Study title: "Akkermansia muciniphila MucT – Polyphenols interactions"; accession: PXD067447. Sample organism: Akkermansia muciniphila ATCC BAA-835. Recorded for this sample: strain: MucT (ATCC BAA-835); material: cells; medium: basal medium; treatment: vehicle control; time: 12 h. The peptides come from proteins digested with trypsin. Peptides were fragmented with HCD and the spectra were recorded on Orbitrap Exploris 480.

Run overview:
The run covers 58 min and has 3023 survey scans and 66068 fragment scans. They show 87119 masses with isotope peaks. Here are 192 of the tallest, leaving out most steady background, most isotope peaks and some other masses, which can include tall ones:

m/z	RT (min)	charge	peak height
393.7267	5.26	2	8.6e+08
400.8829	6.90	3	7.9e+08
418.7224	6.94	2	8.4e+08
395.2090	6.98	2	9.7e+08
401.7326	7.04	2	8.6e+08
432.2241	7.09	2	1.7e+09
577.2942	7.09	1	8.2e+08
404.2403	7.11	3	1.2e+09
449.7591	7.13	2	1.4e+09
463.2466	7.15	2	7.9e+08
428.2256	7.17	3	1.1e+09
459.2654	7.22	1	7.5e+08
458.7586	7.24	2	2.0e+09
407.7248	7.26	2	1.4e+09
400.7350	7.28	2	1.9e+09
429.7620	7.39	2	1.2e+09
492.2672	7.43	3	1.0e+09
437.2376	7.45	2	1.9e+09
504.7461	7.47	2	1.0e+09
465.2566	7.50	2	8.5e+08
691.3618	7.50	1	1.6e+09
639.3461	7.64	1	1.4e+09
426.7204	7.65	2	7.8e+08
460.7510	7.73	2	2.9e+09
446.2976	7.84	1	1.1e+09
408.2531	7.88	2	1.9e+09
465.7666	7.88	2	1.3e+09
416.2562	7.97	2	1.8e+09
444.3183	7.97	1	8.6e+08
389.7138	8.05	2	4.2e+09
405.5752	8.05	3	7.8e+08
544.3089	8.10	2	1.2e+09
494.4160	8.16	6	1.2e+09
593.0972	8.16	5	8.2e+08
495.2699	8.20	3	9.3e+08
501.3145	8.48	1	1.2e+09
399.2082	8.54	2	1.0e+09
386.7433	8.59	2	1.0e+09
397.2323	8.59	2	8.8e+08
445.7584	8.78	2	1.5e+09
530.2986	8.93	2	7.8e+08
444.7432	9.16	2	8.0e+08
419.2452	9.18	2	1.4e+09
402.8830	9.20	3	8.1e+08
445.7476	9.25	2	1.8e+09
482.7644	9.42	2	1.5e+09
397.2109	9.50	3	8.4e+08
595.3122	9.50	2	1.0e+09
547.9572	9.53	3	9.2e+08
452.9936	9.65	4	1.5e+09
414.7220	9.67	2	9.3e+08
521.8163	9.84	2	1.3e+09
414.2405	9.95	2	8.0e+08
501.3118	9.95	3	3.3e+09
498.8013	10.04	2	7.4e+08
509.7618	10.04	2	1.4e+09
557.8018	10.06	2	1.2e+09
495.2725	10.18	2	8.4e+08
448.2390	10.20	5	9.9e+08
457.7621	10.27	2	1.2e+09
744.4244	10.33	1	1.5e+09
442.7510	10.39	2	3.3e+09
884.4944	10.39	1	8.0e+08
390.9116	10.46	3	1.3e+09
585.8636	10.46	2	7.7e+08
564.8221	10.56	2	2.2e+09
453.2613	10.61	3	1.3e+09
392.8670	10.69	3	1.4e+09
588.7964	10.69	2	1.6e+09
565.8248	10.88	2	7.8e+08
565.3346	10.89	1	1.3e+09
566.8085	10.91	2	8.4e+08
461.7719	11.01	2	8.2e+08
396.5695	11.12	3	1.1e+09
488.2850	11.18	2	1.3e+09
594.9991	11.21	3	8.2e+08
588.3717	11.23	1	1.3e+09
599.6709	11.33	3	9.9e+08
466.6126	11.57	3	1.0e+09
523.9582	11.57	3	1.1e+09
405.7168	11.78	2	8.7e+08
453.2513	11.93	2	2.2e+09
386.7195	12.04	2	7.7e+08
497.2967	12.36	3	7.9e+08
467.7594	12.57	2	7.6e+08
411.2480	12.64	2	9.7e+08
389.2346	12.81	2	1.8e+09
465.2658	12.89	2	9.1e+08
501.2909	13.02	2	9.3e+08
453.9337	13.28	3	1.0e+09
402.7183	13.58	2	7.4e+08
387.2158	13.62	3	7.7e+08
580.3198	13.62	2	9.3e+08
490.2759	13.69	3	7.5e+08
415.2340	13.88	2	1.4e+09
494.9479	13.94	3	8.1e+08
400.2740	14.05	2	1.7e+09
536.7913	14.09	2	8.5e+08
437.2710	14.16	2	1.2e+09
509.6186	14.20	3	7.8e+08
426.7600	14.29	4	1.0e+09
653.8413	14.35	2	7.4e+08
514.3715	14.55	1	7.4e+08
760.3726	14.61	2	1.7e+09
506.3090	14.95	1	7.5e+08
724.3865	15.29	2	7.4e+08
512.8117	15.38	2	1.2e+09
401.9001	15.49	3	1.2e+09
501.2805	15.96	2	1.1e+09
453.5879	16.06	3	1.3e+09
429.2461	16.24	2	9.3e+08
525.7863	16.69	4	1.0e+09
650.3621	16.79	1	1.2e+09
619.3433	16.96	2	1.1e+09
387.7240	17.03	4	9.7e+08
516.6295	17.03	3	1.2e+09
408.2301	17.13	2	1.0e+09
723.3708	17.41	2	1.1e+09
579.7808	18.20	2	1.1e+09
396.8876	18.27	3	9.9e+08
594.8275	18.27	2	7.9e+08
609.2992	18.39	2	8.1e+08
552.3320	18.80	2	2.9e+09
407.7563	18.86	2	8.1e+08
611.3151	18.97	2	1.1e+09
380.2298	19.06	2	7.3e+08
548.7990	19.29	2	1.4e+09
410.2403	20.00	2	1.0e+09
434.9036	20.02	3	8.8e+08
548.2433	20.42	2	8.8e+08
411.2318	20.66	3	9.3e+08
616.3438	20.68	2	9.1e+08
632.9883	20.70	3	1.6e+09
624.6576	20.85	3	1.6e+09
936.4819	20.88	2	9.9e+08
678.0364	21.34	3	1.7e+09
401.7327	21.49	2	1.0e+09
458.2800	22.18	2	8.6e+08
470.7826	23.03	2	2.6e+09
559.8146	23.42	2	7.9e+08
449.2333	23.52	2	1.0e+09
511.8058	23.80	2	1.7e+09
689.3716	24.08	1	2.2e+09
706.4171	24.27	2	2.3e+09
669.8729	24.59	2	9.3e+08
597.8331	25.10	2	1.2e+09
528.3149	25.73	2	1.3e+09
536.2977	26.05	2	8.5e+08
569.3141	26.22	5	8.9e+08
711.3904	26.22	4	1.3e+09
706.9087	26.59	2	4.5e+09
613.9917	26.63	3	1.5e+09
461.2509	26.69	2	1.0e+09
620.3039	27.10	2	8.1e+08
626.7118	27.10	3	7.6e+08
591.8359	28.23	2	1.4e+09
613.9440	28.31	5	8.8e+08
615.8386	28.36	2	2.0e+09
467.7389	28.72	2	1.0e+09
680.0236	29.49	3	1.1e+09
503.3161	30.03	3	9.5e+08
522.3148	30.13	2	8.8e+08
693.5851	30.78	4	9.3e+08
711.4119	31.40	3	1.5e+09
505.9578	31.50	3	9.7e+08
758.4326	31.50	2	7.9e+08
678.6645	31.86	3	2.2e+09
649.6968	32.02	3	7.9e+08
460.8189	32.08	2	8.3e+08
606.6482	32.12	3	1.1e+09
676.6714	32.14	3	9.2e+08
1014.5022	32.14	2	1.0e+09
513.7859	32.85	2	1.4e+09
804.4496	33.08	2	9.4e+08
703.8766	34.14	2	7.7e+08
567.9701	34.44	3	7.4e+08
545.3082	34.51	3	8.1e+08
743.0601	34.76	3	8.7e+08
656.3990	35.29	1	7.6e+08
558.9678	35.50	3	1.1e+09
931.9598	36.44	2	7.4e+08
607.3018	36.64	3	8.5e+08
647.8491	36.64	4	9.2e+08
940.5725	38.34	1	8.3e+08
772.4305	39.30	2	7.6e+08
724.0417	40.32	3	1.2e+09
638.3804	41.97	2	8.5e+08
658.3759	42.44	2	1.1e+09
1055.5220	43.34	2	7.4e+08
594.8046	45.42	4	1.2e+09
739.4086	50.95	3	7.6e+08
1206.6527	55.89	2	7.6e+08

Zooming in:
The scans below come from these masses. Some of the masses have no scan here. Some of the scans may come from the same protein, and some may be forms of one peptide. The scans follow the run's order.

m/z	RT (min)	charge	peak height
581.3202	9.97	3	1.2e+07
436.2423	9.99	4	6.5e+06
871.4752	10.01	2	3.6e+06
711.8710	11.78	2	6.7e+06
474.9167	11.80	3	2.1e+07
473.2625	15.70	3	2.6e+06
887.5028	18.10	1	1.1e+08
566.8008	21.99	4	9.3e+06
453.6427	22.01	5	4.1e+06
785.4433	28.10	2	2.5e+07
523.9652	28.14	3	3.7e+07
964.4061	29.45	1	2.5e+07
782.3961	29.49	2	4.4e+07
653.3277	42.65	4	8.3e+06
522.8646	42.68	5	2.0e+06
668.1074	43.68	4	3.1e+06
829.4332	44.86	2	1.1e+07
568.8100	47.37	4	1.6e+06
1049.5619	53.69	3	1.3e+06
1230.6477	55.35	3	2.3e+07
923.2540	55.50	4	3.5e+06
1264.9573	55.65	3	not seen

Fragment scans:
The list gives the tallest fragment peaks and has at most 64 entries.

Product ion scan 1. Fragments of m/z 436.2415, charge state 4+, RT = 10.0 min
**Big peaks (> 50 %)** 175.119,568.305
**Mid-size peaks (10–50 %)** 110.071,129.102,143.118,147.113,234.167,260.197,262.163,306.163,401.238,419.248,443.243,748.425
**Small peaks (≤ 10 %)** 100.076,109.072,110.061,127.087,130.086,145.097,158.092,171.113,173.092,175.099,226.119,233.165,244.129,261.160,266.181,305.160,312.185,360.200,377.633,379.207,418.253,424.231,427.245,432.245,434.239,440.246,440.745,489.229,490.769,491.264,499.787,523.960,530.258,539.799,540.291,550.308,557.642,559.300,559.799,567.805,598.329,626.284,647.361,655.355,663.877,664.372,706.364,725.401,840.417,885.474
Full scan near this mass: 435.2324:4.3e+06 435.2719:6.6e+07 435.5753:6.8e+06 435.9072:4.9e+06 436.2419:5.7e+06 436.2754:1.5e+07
Possible identities:
  ATDKNITIHTSKGDIK [99%]
Fragment ions:
* 147.113 = y1+
* 260.197 = y2+
* 432.245 = y4+
* 748.425 = y7+
* 885.474 = y8+
* 443.243 = y8++
* 499.787 = y9++
* 550.308 = y10++
* 663.877 = y12++
* 523.960 = y14+++
* 557.642 = y15+++
* 173.092 = b2+
* 530.258 = b5+
* 129.102 = y1-H2O+
* 130.086 = y1-NH3+
* 434.239 = y8-H2O++
* 655.355 = y12-NH3++
* 145.097 = a2+
* 110.071 = imm(H)

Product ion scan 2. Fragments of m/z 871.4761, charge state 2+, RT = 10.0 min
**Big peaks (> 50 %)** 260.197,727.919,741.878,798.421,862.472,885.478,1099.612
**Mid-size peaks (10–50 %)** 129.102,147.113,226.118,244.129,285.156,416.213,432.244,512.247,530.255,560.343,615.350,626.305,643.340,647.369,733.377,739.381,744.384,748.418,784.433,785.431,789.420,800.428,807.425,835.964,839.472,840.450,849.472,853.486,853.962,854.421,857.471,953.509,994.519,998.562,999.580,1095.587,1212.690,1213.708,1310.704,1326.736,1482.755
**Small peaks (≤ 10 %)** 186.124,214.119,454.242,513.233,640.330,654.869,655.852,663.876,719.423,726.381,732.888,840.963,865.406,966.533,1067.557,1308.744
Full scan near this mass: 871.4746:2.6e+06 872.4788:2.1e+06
Same neutral mass as scan 1, in a different charge state and at about the same time. Recurring here: scan 1's b5+, y1+, y2+, y4+, y7+, y8+ and y12++.
Possible identities:
  ATDKNITIHTSKGDIK [99%]
Fragment ions:
* 147.113 = y1+
* 260.197 = y2+
* 432.244 = y4+
* 560.343 = y5+
* 647.369 = y6+
* 748.418 = y7+
* 885.478 = y8+
* 998.562 = y9+
* 1099.612 = y10+
* 1212.690 = y11+
* 1326.736 = y12+
* 663.876 = y12++
* 727.919 = y13++
* 785.431 = y14++
* 835.964 = y15++
* 416.213 = b4+
* 530.255 = b5+
* 643.340 = b6+
* 744.384 = b7+
* 857.471 = b8+
* 994.519 = b9+
* 1095.587 = b10+
* 1310.704 = b12+
* 655.852 = b12++
* 1482.755 = b14+
* 741.878 = b14++
* 798.421 = b15++
* 129.102 = y1-H2O+
* 654.869 = y12-H2O++
* 512.247 = b5-H2O+
* 513.233 = b5-NH3+
* 726.381 = b7-H2O+
* 840.450 = b8-NH3+
* 789.420 = b15-H2O++
* 966.533 = a9+
* 862.472 = prec-H2O++
* 186.124 = int. KG
* 244.129 = int. DK
* 454.242 = int. HTSK

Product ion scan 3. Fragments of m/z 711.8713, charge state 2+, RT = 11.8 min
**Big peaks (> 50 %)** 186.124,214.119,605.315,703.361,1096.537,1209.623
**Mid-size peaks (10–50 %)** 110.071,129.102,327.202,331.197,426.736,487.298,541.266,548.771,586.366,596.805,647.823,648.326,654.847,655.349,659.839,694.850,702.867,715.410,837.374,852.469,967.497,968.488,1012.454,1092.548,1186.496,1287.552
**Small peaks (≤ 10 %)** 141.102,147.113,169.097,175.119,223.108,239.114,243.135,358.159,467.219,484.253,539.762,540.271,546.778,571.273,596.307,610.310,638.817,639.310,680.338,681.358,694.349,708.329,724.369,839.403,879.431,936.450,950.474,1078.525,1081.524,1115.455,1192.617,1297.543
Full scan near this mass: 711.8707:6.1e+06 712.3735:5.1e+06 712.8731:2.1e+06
Possible identities:
  NVLEDHEVRPSK [99%]
Fragment ions:
* 147.113 = y1+
* 331.197 = y3+
* 487.298 = y4+
* 586.366 = y5+
* 715.410 = y6+
* 852.469 = y7+
* 426.736 = y7++
* 967.497 = y8+
* 484.253 = y8++
* 1096.537 = y9+
* 548.771 = y9++
* 1209.623 = y10+
* 605.315 = y10++
* 654.847 = y11++
* 214.119 = b2+
* 327.202 = b3+
* 571.273 = b5+
* 708.329 = b6+
* 837.374 = b7+
* 936.450 = b8+
* 1092.548 = b9+
* 546.778 = b9++
* 638.817 = b11++
* 129.102 = y1-H2O+
* 950.474 = y8-NH3+
* 1078.525 = y9-H2O+
* 539.762 = y9-H2O++
* 596.307 = y10-H2O++
* 596.805 = y10-NH3++
* 186.124 = a2+
* 680.338 = a6+
* 702.867 = prec-H2O++
* 703.361 = prec-NH3++
* 243.135 = int. LE
* 358.159 = int. LED
* 110.071 = imm(H)
* 655.349 = y11++ 13C

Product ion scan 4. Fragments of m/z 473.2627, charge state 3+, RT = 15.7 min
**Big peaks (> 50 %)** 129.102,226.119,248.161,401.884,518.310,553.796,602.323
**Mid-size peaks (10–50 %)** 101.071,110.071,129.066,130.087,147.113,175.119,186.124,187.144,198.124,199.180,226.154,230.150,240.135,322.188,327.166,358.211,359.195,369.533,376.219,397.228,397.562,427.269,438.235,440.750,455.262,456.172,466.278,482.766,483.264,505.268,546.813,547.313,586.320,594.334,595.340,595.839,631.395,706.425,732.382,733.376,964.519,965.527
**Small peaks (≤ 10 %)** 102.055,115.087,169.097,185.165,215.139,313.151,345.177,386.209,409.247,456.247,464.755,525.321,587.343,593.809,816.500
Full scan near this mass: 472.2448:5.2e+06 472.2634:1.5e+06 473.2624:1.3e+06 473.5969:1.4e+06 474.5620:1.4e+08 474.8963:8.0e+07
Possible identities:
  TIPPEAFHPRPR [99%]
Fragment ions:
* 175.119 = y1+
* 525.321 = y4+
* 440.750 = y7++
* 505.268 = y8++
* 553.796 = y9++
* 369.533 = y9+++
* 602.323 = y10++
* 401.884 = y10+++
* 215.139 = b2+
* 409.247 = b4+
* 593.809 = y10-NH3++
* 187.144 = a2+
* 102.055 = imm(E)
* 110.071 = imm(H)

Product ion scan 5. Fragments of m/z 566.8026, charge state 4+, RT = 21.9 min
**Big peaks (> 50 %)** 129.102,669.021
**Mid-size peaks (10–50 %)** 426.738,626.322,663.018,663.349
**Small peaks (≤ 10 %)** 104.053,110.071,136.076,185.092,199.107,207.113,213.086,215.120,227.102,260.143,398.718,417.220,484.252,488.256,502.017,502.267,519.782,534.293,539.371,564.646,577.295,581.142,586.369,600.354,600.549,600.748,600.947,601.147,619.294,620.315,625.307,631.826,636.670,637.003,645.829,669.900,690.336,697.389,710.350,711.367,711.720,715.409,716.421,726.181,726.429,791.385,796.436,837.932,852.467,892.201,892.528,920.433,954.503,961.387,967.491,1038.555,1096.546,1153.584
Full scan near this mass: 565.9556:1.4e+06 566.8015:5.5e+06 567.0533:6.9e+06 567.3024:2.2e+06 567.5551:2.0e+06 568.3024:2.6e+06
Relative to scan 3, this peptide measures about 841.45 Da heavier. Shared peaks include scan 3's y5+, y6+, y7+, y7++, y8+, y8++ and y9+.
Possible identities:
  MKPSEIRNVLEDHEVRPSK [99%]
Fragment ions:
* 586.369 = y5+
* 715.409 = y6+
* 852.467 = y7+
* 426.738 = y7++
* 967.491 = y8+
* 484.252 = y8++
* 1096.546 = y9+
* 564.646 = y14+++
* 954.503 = y16++
* 636.670 = y16+++
* 669.021 = y17+++
* 502.017 = y17++++
* 711.720 = y18+++
* 260.143 = b2+
* 129.102 = y1-H2O+
* 185.092 = int. PS
* 104.053 = imm(M)
* 110.071 = imm(H)
* 502.267 = y17++++ 13C
* 637.003 = y16+++ 13C

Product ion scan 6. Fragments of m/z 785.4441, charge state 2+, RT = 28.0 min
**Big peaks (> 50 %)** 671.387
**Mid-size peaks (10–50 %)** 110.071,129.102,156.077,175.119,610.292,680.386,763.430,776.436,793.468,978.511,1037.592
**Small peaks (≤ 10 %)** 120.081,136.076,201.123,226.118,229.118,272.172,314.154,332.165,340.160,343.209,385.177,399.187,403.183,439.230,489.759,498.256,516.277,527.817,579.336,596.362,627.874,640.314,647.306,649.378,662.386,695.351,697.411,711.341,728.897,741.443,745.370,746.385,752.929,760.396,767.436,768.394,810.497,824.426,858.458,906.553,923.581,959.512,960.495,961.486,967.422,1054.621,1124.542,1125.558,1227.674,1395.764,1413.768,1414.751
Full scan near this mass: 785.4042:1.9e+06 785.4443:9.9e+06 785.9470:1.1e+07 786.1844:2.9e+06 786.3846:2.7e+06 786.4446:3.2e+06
Possible identities:
  IDSTVMLLTPRPAR [99%]
Fragment ions:
* 175.119 = y1+
* 343.209 = y3+
* 596.362 = y5+
* 697.411 = y6+
* 810.497 = y7+
* 923.581 = y8+
* 1054.621 = y9+
* 527.817 = y9++
* 627.874 = y11++
* 671.387 = y12++
* 728.897 = y13++
* 229.118 = b2+
* 647.306 = b6+
* 760.396 = b7+
* 1227.674 = b11+
* 1395.764 = b13+
* 579.336 = y5-NH3+
* 680.386 = y6-NH3+
* 793.468 = y7-NH3+
* 906.553 = y8-NH3+
* 1037.592 = y9-NH3+
* 662.386 = y12-H2O++
* 399.187 = b4-H2O+
* 498.256 = b5-H2O+
* 201.123 = a2+
* 776.436 = prec-H2O++
* 403.183 = int. DSTV
Probably mixed in: MSILYHLTPQTQH/2 at m/z 784.90, with y1+ 156.077, b3+ 332.165, y5+ 610.292, y6+ 711.341, b6+ 745.370, y7+ 824.426, b7+ 858.458, y8+ 961.486, y9+ 1124.542

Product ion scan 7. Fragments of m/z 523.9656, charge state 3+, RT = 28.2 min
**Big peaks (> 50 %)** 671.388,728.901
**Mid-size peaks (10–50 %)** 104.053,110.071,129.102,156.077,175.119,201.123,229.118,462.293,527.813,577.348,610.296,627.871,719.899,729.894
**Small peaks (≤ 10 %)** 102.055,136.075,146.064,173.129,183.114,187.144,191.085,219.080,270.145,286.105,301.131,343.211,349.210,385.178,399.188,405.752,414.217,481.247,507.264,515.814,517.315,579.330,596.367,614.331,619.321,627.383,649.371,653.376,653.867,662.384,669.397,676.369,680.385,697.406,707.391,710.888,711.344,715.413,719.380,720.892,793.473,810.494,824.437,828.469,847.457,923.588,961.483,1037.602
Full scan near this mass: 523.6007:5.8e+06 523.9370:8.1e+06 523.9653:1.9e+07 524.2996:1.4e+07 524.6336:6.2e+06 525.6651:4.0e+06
The same neutral mass as scan 6, in a different charge state and at about the same time. Shared peaks include that scan's y5+, y6+, y7+, y8+, y9++, y11++, y12++ and y13++.
Possible identities:
  IDSTVMLLTPRPAR [99%]
Fragment ions:
* 175.119 = y1+
* 343.211 = y3+
* 596.367 = y5+
* 697.406 = y6+
* 349.210 = y6++
* 810.494 = y7+
* 405.752 = y7++
* 923.588 = y8+
* 462.293 = y8++
* 527.813 = y9++
* 577.348 = y10++
* 627.871 = y11++
* 671.388 = y12++
* 728.901 = y13++
* 229.118 = b2+
* 680.385 = y6-NH3+
* 793.473 = y7-NH3+
* 1037.602 = y9-NH3+
* 662.384 = y12-H2O++
* 719.899 = y13-H2O++
* 399.188 = b4-H2O+
* 653.867 = b12-H2O++
* 201.123 = a2+
* 104.053 = imm(M)

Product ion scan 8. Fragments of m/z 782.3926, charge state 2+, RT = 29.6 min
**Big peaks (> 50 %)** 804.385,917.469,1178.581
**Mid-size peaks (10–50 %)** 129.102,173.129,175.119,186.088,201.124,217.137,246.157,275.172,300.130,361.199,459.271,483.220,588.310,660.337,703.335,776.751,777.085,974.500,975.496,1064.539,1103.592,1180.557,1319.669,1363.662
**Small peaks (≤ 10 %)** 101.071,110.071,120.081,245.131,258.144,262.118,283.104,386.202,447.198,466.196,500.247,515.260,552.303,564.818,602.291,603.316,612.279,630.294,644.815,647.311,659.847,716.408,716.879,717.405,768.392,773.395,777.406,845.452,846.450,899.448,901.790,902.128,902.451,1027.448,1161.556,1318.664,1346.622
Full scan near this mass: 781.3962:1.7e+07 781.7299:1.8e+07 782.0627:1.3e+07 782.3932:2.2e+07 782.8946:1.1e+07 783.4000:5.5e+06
Possible identities:
  SLGQNFLTDENVAR [99%]
Fragment ions:
* 175.119 = y1+
* 246.157 = y2+
* 459.271 = y4+
* 588.310 = y5+
* 703.335 = y6+
* 804.385 = y7+
* 917.469 = y8+
* 1064.539 = y9+
* 1178.581 = y10+
* 1363.662 = y12+
* 201.124 = b2+
* 258.144 = b3+
* 386.202 = b4+
* 500.247 = b5+
* 647.311 = b6+
* 1161.556 = y10-NH3+
* 644.815 = y11-H2O++
* 483.220 = b5-NH3+
* 630.294 = b6-NH3+
* 173.129 = a2+
* 186.088 = int. GQ
* 262.118 = int. NF
* 300.130 = int. GQN
* 447.198 = int. GQNF
* 101.071 = imm(Q)
* 120.081 = imm(F)

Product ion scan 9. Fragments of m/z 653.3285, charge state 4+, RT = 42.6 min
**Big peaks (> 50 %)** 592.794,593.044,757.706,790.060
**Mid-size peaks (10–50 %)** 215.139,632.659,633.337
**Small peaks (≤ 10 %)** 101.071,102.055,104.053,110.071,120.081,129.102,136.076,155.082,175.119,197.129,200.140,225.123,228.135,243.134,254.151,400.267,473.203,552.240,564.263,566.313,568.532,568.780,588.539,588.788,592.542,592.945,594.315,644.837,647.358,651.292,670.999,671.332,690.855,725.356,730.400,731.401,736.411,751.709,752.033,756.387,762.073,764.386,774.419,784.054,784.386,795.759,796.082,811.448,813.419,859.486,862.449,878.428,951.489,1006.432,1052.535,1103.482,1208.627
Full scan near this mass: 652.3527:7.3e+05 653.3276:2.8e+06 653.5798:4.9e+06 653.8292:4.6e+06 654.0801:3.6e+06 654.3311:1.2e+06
Possible identities:
  ELPPYDDRLMDELMRKAFSQR [99%]
Fragment ions:
* 175.119 = y1+
* 736.411 = y6+
* 633.337 = y10++
* 690.855 = y11++
* 594.315 = y14+++
* 632.659 = y15+++
* 670.999 = y16+++
* 725.356 = y17+++
* 757.706 = y18+++
* 568.532 = y18++++
* 790.060 = y19+++
* 592.794 = y19++++
* 243.134 = b2+
* 225.123 = b2-H2O+
* 102.055 = a1+
* 215.139 = a2+
* 200.140 = int. KA
* 473.203 = int. PPYD
* 101.071 = imm(Q)
* 104.053 = imm(M)
* 120.081 = imm(F)
* 136.076 = imm(Y)
* 568.780 = y18++++ 13C
* 593.044 = y19++++ 13C
* 671.332 = y16+++ 13C

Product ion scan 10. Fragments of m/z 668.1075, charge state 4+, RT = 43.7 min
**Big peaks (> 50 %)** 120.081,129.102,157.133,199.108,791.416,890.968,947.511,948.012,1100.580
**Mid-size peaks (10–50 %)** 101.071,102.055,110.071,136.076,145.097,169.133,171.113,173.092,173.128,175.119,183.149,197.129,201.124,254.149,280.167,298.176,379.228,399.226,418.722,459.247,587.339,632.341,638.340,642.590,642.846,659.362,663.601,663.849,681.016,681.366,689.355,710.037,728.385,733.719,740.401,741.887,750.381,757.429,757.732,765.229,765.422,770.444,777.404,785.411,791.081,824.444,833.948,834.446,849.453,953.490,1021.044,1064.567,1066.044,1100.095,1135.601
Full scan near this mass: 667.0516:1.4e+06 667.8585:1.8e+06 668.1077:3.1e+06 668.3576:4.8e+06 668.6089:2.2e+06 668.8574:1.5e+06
Possible identities:
  TPVTAASFLNLASRGFYDGLKFHR selected as M+1 [99%]
Fragment ions:
* 175.119 = y1+
* 459.247 = y3+
* 587.339 = y4+
* 379.228 = y6++
* 741.887 = y12++
* 777.404 = y13++
* 833.948 = y14++
* 890.968 = y15++
* 947.511 = y16++
* 1021.044 = y17++
* 1064.567 = y18++
* 710.037 = y18+++
* 733.719 = y19+++
* 1135.601 = y20++
* 791.081 = y21+++
* 642.590 = y23++++
* 199.108 = b2+
* 298.176 = b3+
* 399.226 = b4+
* 689.355 = y11-H2O++
* 280.167 = b3-H2O+
* 171.113 = a2+
* 663.601 = prec-NH3++++
* 145.097 = int. TA-CO
* 169.133 = int. PV-CO
* 173.092 = int. TA
* 173.128 = int. VT-CO
* 197.129 = int. PV
* 201.124 = int. VT
* 110.071 = imm(H)
* 120.081 = imm(F)
* 136.076 = imm(Y)
* 642.846 = y23++++ 13C
* 663.849 = prec-NH3++++ 13C
* 791.416 = y21+++ 13C
* 834.446 = y14++ 13C
* 948.012 = y16++ 13C

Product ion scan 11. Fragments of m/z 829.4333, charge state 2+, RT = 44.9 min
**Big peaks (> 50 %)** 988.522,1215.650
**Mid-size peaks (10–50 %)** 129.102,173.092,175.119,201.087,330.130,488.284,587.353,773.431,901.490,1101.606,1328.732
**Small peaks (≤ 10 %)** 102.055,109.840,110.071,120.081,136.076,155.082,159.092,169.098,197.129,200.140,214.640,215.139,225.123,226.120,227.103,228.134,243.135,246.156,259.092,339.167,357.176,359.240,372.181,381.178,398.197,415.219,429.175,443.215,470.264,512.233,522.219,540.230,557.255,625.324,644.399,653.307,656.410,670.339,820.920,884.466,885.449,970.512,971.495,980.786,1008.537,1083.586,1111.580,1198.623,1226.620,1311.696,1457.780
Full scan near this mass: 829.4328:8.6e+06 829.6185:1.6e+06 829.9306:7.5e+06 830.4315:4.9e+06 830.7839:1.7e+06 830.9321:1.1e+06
Possible identities:
  AEELNLSQWVELAR [99%]
Fragment ions:
* 175.119 = y1+
* 246.156 = y2+
* 359.240 = y3+
* 488.284 = y4+
* 587.353 = y5+
* 773.431 = y6+
* 901.490 = y7+
* 988.522 = y8+
* 1101.606 = y9+
* 1215.650 = y10+
* 1328.732 = y11+
* 1457.780 = y12+
* 201.087 = b2+
* 330.130 = b3+
* 443.215 = b4+
* 557.255 = b5+
* 670.339 = b6+
* 884.466 = y7-NH3+
* 970.512 = y8-H2O+
* 971.495 = y8-NH3+
* 1083.586 = y9-H2O+
* 1198.623 = y10-NH3+
* 1311.696 = y11-NH3+
* 540.230 = b5-NH3+
* 173.092 = a2+
* 415.219 = a4+
* 820.920 = prec-NH3++
* 200.140 = int. LN-CO
* 215.139 = int. EL-CO
* 225.123 = int. EL-H2O
* 228.134 = int. LN
* 243.135 = int. EL
* 259.092 = int. EE
* 339.167 = int. ELN-H2O
* 357.176 = int. ELN
* 470.264 = int. ELNL
* 102.055 = imm(E)
* 159.092 = imm(W)

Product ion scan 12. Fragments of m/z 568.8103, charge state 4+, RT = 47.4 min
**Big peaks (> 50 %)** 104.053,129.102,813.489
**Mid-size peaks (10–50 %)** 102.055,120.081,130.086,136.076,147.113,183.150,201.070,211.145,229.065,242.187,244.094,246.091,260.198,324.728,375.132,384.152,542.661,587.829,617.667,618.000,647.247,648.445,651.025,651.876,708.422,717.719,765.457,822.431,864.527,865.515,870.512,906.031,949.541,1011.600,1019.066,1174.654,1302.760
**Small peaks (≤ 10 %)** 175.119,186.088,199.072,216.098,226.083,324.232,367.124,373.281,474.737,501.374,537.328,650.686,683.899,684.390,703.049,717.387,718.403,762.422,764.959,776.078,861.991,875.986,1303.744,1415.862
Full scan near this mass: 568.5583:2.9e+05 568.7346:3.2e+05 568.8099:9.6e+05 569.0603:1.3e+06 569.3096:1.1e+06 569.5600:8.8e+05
Possible identities:
  MNESANPILKYFSEFKILK [50%]
  MNESANPIIKYFSEFKILK [50%]
Fragment ions (first sequence):
* 147.113 = y1+
* 260.198 = y2+
* 373.281 = y3+
* 501.374 = y4+
* 648.445 = y5+
* 324.728 = y5++
* 864.527 = y7+
* 1011.600 = y8+
* 1174.654 = y9+
* 587.829 = y9++
* 1302.760 = y10+
* 651.876 = y10++
* 708.422 = y11++
* 764.959 = y12++
* 813.489 = y13++
* 542.661 = y13+++
* 870.512 = y14++
* 906.031 = y15++
* 949.541 = y16++
* 246.091 = b2+
* 375.132 = b3+
* 647.247 = b6+
* 129.102 = y1-H2O+
* 130.086 = y1-NH3+
* 242.187 = y2-H2O+
* 861.991 = y14-NH3++
* 229.065 = b2-NH3+
* 183.150 = int. PI-CO
* 186.088 = int. AN
* 211.145 = int. PI
* 216.098 = int. NE-CO
* 226.083 = int. NE-H2O
* 244.094 = int. NE
* 102.055 = imm(E)
* 104.053 = imm(M)
* 120.081 = imm(F)
* 136.076 = imm(Y)
* 765.457 = y12++ 13C

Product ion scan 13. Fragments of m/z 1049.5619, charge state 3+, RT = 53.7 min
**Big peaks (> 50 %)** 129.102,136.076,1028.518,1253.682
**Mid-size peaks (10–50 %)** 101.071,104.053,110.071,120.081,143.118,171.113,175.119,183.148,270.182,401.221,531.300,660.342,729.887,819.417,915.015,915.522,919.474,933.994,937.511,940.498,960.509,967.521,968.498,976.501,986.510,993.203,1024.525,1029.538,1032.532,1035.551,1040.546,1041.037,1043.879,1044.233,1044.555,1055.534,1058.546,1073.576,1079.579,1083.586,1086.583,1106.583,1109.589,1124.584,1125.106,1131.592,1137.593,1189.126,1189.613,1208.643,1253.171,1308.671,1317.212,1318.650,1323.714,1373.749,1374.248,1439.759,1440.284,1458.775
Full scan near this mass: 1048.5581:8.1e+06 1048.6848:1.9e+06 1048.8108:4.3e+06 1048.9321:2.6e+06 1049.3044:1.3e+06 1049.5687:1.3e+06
Possible identities:
  AVVMLQKEFIDRILATPDDDAFGLLSLR [90%]
Fragment ions:
* 175.119 = y1+
* 1106.583 = y10+
* 1318.650 = y12+
* 1124.584 = y20++
* 1189.126 = y21++
* 1253.171 = y22++
* 1317.212 = y23++
* 1373.749 = y24++
* 171.113 = b2+
* 270.182 = b3+
* 401.221 = b4+
* 915.015 = b16++
* 1308.671 = y23-NH3++
* 1029.538 = b9-NH3+
* 143.118 = a2+
* 1043.879 = prec-NH3+++
* 101.071 = imm(Q)
* 104.053 = imm(M)
* 120.081 = imm(F)
* 915.522 = b16++ 13C
* 1253.682 = y22++ 13C
* 1374.248 = y24++ 13C

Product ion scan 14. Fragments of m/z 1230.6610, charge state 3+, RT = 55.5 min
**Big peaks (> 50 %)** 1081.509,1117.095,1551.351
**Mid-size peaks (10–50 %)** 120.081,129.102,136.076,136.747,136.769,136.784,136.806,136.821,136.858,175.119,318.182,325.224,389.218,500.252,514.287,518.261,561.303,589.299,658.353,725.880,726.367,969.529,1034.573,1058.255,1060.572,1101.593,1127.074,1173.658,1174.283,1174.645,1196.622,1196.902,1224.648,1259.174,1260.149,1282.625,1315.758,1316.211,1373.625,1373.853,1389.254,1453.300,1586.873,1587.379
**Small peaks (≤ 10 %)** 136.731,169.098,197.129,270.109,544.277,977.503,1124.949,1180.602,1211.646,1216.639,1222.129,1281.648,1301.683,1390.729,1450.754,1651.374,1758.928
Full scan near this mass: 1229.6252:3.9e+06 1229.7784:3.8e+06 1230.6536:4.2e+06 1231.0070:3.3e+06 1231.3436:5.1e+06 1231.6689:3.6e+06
Possible identities:
  GLFAEAPVKFLGNLPYSAGGAILQNFLSRPSAVER [90%]
Fragment ions:
* 175.119 = y1+
* 561.303 = y5+
* 658.353 = y6+
* 1117.095 = y21++
* 1259.174 = y24++
* 1389.254 = y26++
* 1453.300 = y27++
* 1551.351 = y29++
* 1586.873 = y30++
* 1651.374 = y31++
* 1124.949 = y32+++
* 318.182 = b3+
* 389.218 = b4+
* 518.261 = b5+
* 589.299 = b6+
* 1060.572 = b10+
* 1173.658 = b11+
* 544.277 = y5-NH3+
* 1222.129 = y23-NH3++
* 500.252 = b5-H2O+
* 1224.648 = prec-H2O+++
* 169.098 = int. AP
* 197.129 = int. PV
* 325.224 = int. PVK
* 120.081 = imm(F)
* 136.076 = imm(Y)
* 1587.379 = y30++ 13C

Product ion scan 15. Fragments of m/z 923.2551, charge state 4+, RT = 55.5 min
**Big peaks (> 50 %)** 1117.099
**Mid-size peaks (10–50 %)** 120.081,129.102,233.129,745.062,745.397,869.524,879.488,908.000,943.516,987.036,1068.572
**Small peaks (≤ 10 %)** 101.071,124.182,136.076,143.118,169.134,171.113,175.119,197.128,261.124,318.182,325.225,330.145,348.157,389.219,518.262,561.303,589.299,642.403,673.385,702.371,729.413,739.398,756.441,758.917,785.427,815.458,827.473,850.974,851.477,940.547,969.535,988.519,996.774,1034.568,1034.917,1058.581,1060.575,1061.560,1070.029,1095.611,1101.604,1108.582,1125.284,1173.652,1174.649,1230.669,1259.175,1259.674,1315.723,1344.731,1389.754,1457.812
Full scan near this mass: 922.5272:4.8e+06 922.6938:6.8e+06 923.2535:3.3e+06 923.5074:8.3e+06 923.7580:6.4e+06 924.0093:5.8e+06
Same neutral mass as scan 14, at another charge and at about the same time. Shared peaks include scan 14's b4+, b5+, b6+, b10+, y1+, y5+, y21++ and y24++.
Possible identities:
  GLFAEAPVKFLGNLPYSAGGAILQNFLSRPSAVER [99%]
Fragment ions:
* 175.119 = y1+
* 561.303 = y5+
* 702.371 = y12++
* 758.917 = y13++
* 815.458 = y14++
* 850.974 = y15++
* 879.488 = y16++
* 908.000 = y17++
* 943.516 = y18++
* 987.036 = y19++
* 1068.572 = y20++
* 1117.099 = y21++
* 745.062 = y21+++
* 1259.175 = y24++
* 1315.723 = y25++
* 1034.568 = y29+++
* 171.113 = b2+
* 318.182 = b3+
* 389.219 = b4+
* 518.262 = b5+
* 589.299 = b6+
* 785.427 = b8+
* 1060.575 = b10+
* 1344.731 = b13+
* 1457.812 = b14+
* 729.413 = b14++
* 1108.582 = y21-NH3++
* 143.118 = a2+
* 1230.669 = prec+++
* 169.134 = int. PV-CO
* 197.128 = int. PV
* 233.129 = int. PY-CO
* 261.124 = int. PY
* 325.225 = int. PVK
* 330.145 = int. FAE-H2O
* 348.157 = int. FAE
* 101.071 = imm(Q)
* 120.081 = imm(F)
* 136.076 = imm(Y)
* 745.397 = y21+++ 13C
* 851.477 = y15++ 13C
* 1259.674 = y24++ 13C

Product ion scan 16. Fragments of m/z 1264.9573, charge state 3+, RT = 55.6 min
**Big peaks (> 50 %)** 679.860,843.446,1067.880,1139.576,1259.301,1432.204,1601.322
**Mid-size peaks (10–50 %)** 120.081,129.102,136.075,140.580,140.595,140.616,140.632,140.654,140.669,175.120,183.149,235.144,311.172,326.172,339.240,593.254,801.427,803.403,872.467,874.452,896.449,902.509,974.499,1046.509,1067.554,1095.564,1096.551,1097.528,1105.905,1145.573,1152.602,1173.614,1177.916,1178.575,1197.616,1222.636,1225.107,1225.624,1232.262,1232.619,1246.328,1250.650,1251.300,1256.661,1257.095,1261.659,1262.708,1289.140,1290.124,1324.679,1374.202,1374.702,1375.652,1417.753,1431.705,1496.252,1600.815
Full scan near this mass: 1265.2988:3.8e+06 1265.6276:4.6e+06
Possible identities:
  VYDTNPLKDVAQSGDELFDIVDELNQVTGQGTRR [90%]
Fragment ions:
* 175.120 = y1+
* 679.860 = y12++
* 843.446 = y15++
* 974.499 = y17++
* 1095.564 = y19++
* 1225.107 = y22++
* 1289.140 = y23++
* 1374.202 = y25++
* 1600.815 = y29++
* 593.254 = b5+
* 803.403 = b7+
* 1046.509 = b9+
* 1145.573 = b10+
* 1431.705 = b13+
* 235.144 = a2+
* 1259.301 = prec-NH3+++
* 339.240 = int. PLK
* 120.081 = imm(F)
* 136.075 = imm(Y)
* 1374.702 = y25++ 13C
* 1601.322 = y29++ 13C

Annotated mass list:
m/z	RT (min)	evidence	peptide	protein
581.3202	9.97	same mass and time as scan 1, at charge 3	ATDKNITIHTSKGDIK	Peptidyl-prolyl cis-trans isomerase (B2UQW7)
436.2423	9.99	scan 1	ATDKNITIHTSKGDIK	Peptidyl-prolyl cis-trans isomerase (B2UQW7)
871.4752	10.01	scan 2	ATDKNITIHTSKGDIK	Peptidyl-prolyl cis-trans isomerase (B2UQW7)
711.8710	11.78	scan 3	NVLEDHEVRPSK	rsmA
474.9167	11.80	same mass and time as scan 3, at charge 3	NVLEDHEVRPSK	rsmA
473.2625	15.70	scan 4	TIPPEAFHPRPR	rsmA
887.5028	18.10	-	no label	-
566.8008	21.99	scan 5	MKPSEIRNVLEDHEVRPSK	rsmA
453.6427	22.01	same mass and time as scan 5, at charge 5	MKPSEIRNVLEDHEVRPSK	rsmA
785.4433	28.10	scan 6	IDSTVMLLTPRPAR	rsmA
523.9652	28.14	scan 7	IDSTVMLLTPRPAR	rsmA
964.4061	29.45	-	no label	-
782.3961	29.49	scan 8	SLGQNFLTDENVAR	rsmA
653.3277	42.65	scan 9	ELPPYDDRLMDELMRKAFSQR	rsmA
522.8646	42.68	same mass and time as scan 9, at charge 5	ELPPYDDRLMDELMRKAFSQR	rsmA
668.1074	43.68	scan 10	TPVTAASFLNLASRGFYDGLKFHR selected as M+1	Peptidyl-prolyl cis-trans isomerase (B2UQW7)
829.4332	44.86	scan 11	AEELNLSQWVELAR	rsmA
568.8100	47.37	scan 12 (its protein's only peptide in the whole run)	MNESANPILKYFSEFKILK (I or L uncertain)	Major facilitator superfamily MFS_1 (B2UR05) (rests on one peptide)
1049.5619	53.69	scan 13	AVVMLQKEFIDRILATPDDDAFGLLSLR	rsmA
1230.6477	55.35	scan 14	GLFAEAPVKFLGNLPYSAGGAILQNFLSRPSAVER	rsmA
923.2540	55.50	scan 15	GLFAEAPVKFLGNLPYSAGGAILQNFLSRPSAVER	rsmA
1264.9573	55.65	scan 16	VYDTNPLKDVAQSGDELFDIVDELNQVTGQGTRR	rsmA

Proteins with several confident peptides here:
- Scans 1, 2 and 10: 2 peptides of Peptidyl-prolyl cis-trans isomerase (Amuc_1026, B2UQW7). These scans cover residues 2-17 and 25-48 of its 167 residues.
- Scans 3, 4, 5, 6, 7, 8, 9, 11, 13, 14, 15 and 16: 10 peptides of Ribosomal RNA small subunit methyltransferase A (rsmA, B2UR67). These scans cover residues 1-33, 105-167, 179-225 and 254-301 of its 459 residues.